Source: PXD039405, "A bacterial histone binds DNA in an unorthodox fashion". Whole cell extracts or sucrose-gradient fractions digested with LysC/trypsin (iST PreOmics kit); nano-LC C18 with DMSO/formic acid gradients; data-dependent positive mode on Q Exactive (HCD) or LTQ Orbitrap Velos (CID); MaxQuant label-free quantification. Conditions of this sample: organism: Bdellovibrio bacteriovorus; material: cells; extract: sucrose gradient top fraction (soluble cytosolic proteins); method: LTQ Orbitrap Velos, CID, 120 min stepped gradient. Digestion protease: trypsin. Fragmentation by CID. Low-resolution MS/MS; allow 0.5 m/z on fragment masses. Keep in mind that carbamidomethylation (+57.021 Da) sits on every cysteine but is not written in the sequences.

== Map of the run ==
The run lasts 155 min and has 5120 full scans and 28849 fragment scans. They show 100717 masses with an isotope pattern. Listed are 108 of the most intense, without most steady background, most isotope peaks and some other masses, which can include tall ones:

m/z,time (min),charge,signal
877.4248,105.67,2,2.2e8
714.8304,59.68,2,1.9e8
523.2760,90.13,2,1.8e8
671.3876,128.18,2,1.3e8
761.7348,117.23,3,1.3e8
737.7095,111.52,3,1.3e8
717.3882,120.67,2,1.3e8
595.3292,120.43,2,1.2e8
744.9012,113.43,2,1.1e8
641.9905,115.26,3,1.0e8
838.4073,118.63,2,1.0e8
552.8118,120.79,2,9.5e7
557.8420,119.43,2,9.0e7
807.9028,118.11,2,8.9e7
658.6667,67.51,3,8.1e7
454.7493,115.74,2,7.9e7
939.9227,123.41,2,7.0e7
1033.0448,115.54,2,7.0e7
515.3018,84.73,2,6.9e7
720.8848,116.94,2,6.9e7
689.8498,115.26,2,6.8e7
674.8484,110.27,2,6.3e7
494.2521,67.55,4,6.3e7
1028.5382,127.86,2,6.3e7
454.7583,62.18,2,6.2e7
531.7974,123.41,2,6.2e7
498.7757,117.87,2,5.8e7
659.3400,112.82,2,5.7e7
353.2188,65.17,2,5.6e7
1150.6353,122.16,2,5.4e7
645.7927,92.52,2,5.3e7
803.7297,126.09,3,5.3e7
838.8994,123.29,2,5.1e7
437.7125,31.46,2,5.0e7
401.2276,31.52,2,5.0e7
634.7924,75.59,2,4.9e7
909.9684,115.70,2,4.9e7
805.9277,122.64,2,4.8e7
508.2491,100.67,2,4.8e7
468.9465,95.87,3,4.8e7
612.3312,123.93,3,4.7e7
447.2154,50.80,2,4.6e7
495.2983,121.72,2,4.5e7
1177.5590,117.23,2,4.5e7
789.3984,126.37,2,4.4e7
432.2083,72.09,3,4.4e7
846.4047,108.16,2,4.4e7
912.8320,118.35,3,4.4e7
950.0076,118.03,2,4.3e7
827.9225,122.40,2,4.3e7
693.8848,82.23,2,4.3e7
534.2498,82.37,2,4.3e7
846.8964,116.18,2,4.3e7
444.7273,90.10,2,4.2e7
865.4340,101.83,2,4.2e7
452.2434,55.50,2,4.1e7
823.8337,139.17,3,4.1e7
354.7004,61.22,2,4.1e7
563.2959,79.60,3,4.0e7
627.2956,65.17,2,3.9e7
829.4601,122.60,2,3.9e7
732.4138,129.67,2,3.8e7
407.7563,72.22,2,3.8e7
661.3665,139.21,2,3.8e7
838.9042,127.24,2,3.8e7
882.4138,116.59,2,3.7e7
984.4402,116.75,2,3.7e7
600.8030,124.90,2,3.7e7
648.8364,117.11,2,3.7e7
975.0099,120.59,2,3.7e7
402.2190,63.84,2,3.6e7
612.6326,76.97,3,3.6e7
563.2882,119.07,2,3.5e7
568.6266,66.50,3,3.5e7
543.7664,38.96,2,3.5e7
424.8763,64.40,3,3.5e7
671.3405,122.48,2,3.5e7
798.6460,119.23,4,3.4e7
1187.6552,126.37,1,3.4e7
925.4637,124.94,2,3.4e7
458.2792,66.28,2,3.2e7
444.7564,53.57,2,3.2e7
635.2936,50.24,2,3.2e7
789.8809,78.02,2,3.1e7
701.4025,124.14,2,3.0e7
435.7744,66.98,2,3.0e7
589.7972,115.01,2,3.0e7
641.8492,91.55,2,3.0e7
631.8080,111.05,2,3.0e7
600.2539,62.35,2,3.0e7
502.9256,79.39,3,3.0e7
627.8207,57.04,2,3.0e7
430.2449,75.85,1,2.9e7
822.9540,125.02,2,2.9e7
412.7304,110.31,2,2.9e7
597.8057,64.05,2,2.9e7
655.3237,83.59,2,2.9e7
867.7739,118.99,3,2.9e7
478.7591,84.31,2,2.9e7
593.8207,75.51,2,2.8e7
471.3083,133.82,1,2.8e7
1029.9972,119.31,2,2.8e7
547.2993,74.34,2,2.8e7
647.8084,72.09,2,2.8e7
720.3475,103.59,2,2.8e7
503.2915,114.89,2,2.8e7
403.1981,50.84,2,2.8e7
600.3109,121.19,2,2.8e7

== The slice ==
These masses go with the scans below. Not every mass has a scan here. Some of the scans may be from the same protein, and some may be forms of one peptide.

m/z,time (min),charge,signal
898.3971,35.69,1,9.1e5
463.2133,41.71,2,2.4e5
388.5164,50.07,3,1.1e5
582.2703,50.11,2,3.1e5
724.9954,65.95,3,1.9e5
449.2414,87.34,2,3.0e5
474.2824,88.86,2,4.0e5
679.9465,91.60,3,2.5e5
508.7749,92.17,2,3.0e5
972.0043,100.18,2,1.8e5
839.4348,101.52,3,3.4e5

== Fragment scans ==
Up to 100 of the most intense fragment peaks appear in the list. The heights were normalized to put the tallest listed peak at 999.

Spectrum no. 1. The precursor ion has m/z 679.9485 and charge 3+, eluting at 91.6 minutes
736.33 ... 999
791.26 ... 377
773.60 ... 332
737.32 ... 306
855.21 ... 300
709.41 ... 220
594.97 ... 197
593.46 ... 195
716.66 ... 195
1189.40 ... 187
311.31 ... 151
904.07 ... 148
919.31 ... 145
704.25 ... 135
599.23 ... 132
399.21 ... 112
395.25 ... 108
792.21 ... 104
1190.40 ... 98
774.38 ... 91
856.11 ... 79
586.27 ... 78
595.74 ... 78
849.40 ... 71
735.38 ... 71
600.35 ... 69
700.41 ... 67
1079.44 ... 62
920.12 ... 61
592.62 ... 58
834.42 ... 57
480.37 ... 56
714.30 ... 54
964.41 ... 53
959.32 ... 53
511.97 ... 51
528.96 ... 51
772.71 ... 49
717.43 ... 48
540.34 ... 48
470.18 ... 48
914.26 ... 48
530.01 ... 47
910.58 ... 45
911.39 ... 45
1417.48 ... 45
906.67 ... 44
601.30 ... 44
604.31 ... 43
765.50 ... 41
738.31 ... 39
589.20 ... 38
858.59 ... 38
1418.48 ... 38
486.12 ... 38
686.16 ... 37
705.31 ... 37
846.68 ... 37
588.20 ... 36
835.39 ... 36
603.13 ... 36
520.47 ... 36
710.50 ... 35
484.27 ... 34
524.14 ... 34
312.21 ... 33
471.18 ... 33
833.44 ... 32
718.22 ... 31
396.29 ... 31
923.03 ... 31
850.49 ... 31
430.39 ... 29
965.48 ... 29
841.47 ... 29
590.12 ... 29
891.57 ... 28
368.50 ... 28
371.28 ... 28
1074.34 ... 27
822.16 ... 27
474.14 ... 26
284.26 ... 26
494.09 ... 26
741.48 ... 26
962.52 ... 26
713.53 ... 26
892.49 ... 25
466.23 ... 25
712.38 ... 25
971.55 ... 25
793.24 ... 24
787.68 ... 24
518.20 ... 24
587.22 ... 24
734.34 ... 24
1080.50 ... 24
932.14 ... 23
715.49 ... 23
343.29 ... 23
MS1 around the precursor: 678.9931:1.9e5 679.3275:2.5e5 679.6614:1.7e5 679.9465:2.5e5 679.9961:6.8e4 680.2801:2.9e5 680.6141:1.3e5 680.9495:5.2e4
Suggested sequence: HDCGSFSPADDIDPEYGR (confident)
Identified fragments: 311.31 y5++, 395.25 y3, 470.18 b4, 540.34 y9++, 594.97 b11++, 604.31 y5-NH3, 704.25 b6, 705.31 b6 13C, 709.41 b13++, 736.33 y6, 737.32 y6 13C, 791.26 b7, 792.21 b7 13C, 849.40 y7, 850.49 y7 13C, 904.07 b16++, 959.32 b9, 964.41 y8, 965.48 y8 13C, 1074.34 b10, 1079.44 y9, 1080.50 y9 13C, 1189.40 b11, 1190.40 b11 13C, 1417.48 b13, 1418.48 b13 13C

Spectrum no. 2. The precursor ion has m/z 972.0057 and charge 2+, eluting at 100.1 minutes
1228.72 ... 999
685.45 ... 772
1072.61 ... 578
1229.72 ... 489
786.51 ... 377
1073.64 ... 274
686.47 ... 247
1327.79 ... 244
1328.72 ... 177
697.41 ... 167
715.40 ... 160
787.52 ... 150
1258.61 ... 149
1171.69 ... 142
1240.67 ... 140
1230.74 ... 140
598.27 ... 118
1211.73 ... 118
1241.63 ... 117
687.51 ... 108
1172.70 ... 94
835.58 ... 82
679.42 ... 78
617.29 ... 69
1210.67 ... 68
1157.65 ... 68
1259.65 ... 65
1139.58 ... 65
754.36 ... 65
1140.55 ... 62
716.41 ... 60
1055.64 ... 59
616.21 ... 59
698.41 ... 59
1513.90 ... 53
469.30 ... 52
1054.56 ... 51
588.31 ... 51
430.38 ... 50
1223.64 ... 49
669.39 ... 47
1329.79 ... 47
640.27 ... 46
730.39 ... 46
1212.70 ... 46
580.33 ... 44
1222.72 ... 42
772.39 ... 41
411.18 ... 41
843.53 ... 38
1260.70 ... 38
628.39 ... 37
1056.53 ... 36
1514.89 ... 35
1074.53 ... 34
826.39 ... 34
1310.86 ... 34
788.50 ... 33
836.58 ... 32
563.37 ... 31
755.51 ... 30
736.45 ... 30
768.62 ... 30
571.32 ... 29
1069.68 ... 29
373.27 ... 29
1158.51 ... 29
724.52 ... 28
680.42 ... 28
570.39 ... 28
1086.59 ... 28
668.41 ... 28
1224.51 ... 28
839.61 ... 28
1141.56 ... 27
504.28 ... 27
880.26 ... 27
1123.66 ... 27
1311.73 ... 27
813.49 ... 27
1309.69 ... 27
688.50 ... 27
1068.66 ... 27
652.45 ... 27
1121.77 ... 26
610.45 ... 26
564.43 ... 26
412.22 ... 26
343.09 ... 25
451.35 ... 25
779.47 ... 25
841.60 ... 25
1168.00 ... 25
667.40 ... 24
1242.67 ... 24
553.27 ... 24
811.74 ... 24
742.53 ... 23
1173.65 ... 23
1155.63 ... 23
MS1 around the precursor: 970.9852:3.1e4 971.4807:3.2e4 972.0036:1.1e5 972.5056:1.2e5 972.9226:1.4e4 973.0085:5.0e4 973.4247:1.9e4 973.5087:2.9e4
Suggested sequence: SPTGSWVGVNTATPNTVVR (confident)
Identified fragments: 373.27 y3, 430.38 b5, 570.39 y5-H2O, 571.32 y5-NH3, 598.27 b6-H2O, 667.40 y6-H2O, 668.41 y6-NH3, 685.45 y6, 686.47 y6 13C, 697.41 b7-H2O, 698.41 b7-H2O 13C, 715.40 b7, 716.41 b7 13C, 754.36 b8-H2O, 755.51 b8-H2O 13C, 772.39 b8, 786.51 y7, 787.52 y7 13C, 839.61 y8-H2O, 843.53 a9, 1054.56 y10-H2O, 1055.64 y10-NH3, 1056.53 y10-NH3 13C, 1068.66 b11-H2O, 1072.61 y10, 1073.64 y10 13C, 1086.59 b11, 1139.58 b12-H2O, 1157.65 b12, 1158.51 b12 13C, 1171.69 y11, 1172.70 y11 13C, 1210.67 y12-H2O, 1211.73 y12-NH3, 1212.70 y12-NH3 13C, 1228.72 y12, 1229.72 y12 13C, 1240.67 b13-H2O, 1258.61 b13, 1259.65 b13 13C, 1309.69 y13-H2O, 1327.79 y13, 1328.72 y13 13C, 1513.90 y14, 1514.89 y14 13C

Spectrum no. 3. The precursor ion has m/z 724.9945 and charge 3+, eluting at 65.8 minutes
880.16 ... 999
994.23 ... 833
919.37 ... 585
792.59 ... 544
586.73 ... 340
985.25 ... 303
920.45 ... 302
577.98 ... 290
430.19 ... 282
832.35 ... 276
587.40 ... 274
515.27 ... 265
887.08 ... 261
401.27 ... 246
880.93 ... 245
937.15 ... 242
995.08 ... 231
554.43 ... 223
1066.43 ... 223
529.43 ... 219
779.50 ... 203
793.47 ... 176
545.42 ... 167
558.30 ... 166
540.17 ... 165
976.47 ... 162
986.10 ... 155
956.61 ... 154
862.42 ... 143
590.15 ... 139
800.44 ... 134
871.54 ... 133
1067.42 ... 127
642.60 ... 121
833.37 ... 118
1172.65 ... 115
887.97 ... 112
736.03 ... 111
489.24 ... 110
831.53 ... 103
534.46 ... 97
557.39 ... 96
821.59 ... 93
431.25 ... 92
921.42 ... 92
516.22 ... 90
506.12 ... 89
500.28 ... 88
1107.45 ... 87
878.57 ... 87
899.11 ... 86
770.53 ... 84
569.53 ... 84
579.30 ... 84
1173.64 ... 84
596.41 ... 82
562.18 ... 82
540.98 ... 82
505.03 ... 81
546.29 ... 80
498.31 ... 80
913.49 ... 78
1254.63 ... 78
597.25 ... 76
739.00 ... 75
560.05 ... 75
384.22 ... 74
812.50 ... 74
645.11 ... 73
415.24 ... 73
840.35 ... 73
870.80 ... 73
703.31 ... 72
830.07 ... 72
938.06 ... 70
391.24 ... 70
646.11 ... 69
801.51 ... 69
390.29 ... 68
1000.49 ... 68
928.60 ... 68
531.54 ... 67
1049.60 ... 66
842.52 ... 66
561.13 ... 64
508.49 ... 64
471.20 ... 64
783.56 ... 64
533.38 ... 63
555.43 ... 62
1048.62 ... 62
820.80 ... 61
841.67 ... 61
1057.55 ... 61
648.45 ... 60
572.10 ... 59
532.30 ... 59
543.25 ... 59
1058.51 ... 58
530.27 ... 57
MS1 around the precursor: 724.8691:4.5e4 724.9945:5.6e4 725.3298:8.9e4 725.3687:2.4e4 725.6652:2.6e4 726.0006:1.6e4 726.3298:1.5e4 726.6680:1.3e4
Suggested sequence: SVNNPGQHCLFSESTNPER (confident)
Identified fragments: 401.27 y3, 415.24 b4, 515.27 y4, 516.22 y4 13C, 554.43 b10++, 703.31 y6, 736.03 b13++, 739.00 y12++, 779.50 b14++, 830.07 b15++, 831.53 y14++, 832.35 y7, 833.37 y7 13C, 880.16 y15++, 887.08 b16++, 919.37 y8, 920.45 y8 13C, 937.15 y16++, 994.23 y17++, 1066.43 y9, 1067.42 y9 13C, 1107.45 b10, 1254.63 b11

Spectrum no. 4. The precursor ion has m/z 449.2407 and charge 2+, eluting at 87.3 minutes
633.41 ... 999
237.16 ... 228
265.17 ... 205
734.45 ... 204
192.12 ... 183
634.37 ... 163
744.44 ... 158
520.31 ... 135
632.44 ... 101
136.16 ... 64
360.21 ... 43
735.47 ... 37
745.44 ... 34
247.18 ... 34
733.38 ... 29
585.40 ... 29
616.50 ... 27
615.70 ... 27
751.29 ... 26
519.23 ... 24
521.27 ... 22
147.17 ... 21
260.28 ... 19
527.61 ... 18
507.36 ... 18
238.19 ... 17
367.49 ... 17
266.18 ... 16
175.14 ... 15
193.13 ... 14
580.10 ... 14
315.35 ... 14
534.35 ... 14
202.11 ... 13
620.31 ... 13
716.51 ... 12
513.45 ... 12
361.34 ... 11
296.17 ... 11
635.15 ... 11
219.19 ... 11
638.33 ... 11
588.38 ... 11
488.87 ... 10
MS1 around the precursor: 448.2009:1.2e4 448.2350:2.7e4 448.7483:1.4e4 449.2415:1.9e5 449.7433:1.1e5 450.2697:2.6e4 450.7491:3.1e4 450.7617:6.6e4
Suggested sequence: YTLEMIK (confident)
Identified fragments: 147.17 y1, 237.16 a2, 247.18 b2-H2O, 265.17 b2, 360.21 b3-H2O, 361.34 b3-H2O 13C, 520.31 y4, 521.27 y4 13C, 616.50 y5-NH3, 633.41 y5, 634.37 y5 13C, 733.38 b6-H2O, 734.45 y6, 735.47 y6 13C, 751.29 b6

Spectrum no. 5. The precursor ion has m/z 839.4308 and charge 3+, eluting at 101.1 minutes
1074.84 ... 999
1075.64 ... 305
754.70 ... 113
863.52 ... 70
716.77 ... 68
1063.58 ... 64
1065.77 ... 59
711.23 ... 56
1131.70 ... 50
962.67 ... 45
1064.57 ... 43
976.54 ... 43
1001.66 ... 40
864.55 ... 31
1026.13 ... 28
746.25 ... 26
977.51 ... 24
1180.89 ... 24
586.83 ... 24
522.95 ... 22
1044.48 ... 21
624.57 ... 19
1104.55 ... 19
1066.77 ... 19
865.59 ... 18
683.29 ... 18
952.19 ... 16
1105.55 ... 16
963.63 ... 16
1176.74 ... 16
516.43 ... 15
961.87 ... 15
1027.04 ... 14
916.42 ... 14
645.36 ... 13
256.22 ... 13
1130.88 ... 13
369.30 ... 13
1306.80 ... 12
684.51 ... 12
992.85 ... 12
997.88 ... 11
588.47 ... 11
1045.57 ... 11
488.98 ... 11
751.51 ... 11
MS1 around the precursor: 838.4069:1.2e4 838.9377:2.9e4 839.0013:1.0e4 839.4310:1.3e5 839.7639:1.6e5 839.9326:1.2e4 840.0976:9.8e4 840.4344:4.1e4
Suggested sequence: GVVIPGAGHWVHSDQPQAFSEAVK (confident)
Identified fragments: 716.77 y20+++, 754.70 y21+++, 976.54 y9, 977.51 y9 13C, 1026.13 y19++, 1074.84 y20++, 1180.89 y22++

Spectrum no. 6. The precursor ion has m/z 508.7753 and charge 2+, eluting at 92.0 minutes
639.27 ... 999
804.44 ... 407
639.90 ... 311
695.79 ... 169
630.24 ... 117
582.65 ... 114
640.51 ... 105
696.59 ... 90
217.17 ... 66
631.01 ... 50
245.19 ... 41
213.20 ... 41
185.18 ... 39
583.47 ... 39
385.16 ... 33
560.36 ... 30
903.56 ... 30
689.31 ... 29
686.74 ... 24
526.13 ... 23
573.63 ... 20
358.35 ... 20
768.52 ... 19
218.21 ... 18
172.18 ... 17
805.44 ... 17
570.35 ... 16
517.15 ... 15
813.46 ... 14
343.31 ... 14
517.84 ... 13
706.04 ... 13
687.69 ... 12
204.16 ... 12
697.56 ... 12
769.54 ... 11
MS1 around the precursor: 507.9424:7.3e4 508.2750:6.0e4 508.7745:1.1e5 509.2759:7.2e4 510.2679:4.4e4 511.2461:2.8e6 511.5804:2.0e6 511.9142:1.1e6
Suggested sequence: IVDELGWGK (confident)
Identified fragments: 185.18 a2, 204.16 y2, 213.20 b2, 560.36 y5, 570.35 b5, 689.31 y6, 804.44 y7, 805.44 y7 13C, 813.46 b7, 903.56 y8

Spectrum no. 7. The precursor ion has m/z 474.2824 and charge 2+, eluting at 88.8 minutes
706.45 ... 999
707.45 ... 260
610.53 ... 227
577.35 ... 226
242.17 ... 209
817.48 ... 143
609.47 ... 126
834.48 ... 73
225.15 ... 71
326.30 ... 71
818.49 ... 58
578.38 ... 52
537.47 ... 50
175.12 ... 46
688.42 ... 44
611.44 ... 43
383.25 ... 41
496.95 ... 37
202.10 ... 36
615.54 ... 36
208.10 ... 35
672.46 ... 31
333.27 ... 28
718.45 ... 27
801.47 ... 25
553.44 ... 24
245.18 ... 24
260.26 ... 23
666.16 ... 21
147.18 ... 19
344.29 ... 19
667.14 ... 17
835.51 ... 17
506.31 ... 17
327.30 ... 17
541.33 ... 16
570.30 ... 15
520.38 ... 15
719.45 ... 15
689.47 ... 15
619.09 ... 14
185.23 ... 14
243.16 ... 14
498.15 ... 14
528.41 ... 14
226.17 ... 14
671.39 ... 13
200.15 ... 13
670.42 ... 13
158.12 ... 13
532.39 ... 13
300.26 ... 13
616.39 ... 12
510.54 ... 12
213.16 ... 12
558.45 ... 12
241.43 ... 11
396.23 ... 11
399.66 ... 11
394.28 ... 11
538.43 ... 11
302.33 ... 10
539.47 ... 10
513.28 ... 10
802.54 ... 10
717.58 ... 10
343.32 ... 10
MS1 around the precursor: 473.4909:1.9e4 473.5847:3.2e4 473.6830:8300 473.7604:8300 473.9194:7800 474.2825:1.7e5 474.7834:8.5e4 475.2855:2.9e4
Suggested sequence: LQEGIFLK (confident)
Identified fragments: 225.15 b2-NH3, 242.17 b2, 260.26 y2, 577.35 y5, 578.38 y5 13C, 706.45 y6, 707.45 y6 13C, 801.47 b7, 802.54 b7 13C, 817.48 y7-NH3, 818.49 y7-NH3 13C, 834.48 y7, 835.51 y7 13C

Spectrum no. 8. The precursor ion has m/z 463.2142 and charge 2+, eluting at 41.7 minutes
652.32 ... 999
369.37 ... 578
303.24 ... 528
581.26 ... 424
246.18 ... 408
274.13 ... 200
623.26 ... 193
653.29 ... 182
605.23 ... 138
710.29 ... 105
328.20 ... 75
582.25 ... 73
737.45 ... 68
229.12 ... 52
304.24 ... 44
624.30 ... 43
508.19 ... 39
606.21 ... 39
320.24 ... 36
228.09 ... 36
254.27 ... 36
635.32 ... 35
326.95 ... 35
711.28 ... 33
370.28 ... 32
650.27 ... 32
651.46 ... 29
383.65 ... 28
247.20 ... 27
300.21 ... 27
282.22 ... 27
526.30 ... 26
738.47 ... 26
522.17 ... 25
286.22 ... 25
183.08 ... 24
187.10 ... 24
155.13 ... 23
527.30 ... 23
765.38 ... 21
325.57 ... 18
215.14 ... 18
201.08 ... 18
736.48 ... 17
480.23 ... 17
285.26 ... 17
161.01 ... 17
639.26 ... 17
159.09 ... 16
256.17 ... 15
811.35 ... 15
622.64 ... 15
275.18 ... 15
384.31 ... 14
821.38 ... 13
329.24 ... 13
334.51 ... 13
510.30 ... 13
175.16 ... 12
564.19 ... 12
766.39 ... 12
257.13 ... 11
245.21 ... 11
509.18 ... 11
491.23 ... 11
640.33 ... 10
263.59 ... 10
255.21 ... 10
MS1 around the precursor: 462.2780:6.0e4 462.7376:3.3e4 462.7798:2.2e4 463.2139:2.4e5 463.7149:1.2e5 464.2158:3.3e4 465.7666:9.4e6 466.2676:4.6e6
Suggested sequence: CLAYDQR (confident)
Identified fragments: 246.18 a2, 274.13 b2, 286.22 y2-NH3, 303.24 y2, 508.19 b4, 509.18 b4 13C, 581.26 y4, 582.25 y4 13C, 605.23 b5-H2O, 606.21 b5-H2O 13C, 623.26 b5, 624.30 b5 13C, 635.32 y5-NH3, 652.32 y5, 653.29 y5 13C, 765.38 y6, 766.39 y6 13C

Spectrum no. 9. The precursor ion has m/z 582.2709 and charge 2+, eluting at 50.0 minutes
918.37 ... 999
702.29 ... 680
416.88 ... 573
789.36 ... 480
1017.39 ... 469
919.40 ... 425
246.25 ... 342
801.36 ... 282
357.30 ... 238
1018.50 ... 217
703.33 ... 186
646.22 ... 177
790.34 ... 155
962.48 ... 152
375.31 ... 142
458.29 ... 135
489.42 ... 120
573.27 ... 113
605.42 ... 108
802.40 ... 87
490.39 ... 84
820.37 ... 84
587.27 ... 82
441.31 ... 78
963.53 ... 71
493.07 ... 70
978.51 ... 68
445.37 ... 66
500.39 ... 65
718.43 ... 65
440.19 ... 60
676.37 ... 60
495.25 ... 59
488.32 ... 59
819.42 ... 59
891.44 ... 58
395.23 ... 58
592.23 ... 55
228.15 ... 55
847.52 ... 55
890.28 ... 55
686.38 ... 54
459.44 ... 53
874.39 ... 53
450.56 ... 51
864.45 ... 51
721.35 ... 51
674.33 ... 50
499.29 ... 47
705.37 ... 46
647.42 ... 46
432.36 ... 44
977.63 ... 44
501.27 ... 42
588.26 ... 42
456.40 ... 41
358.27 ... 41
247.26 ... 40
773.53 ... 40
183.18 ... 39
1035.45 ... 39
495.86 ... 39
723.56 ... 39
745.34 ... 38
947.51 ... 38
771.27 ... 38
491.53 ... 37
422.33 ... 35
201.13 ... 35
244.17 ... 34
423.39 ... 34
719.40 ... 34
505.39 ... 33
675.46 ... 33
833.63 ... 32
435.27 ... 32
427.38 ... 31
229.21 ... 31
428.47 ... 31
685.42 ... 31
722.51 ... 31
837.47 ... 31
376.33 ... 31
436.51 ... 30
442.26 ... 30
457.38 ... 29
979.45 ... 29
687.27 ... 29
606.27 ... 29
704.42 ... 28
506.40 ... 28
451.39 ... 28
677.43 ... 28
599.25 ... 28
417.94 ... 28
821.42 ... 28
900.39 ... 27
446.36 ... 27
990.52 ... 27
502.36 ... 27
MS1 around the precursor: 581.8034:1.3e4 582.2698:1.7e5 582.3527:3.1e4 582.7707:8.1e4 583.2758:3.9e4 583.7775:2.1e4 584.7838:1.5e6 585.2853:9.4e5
Suggested sequence: TDDRWDEVK (confident)
Identified fragments: 246.25 y2, 357.30 y3-H2O, 375.31 y3, 376.33 y3 13C, 416.88 y6++, 488.32 b4, 573.27 p-H2O++, 674.33 b5, 676.37 y5, 677.43 y5 13C, 789.36 b6, 790.34 b6 13C, 900.39 b7-H2O, 918.37 b7, 919.40 b7 13C, 947.51 y7, 1017.39 b8, 1018.50 b8 13C

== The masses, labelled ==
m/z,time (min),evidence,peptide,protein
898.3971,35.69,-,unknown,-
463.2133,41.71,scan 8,CLAYDQR,Putative hydrolase (Q6MHS7)
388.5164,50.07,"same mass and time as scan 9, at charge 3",TDDRWDEVK,Putative hydrolase (Q6MHS7)
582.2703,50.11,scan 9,TDDRWDEVK,Putative hydrolase (Q6MHS7)
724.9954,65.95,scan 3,SVNNPGQHCLFSESTNPER,sfsA
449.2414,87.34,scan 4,YTLEMIK,sfsA
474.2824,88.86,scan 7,LQEGIFLK,sfsA
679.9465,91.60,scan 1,HDCGSFSPADDIDPEYGR,sfsA
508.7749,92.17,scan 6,IVDELGWGK,Putative hydrolase (Q6MHS7)
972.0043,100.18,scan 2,SPTGSWVGVNTATPNTVVR,sfsA
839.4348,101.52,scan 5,GVVIPGAGHWVHSDQPQAFSEAVK,Putative hydrolase (Q6MHS7)

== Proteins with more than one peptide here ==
- Scans 1, 2, 3, 4 and 7: 5 peptides of Sugar fermentation stimulation protein homolog (sfsA, P61662). These scans cover residues 7-14, 42-60, 64-89 and 191-208 of its 243 residues.
- Scans 5, 6, 8 and 9: 4 peptides of Putative hydrolase (Bd3462, Q6MHS7). These scans cover residues 46-52, 76-84, 200-208 and 242-265 of its 271 residues.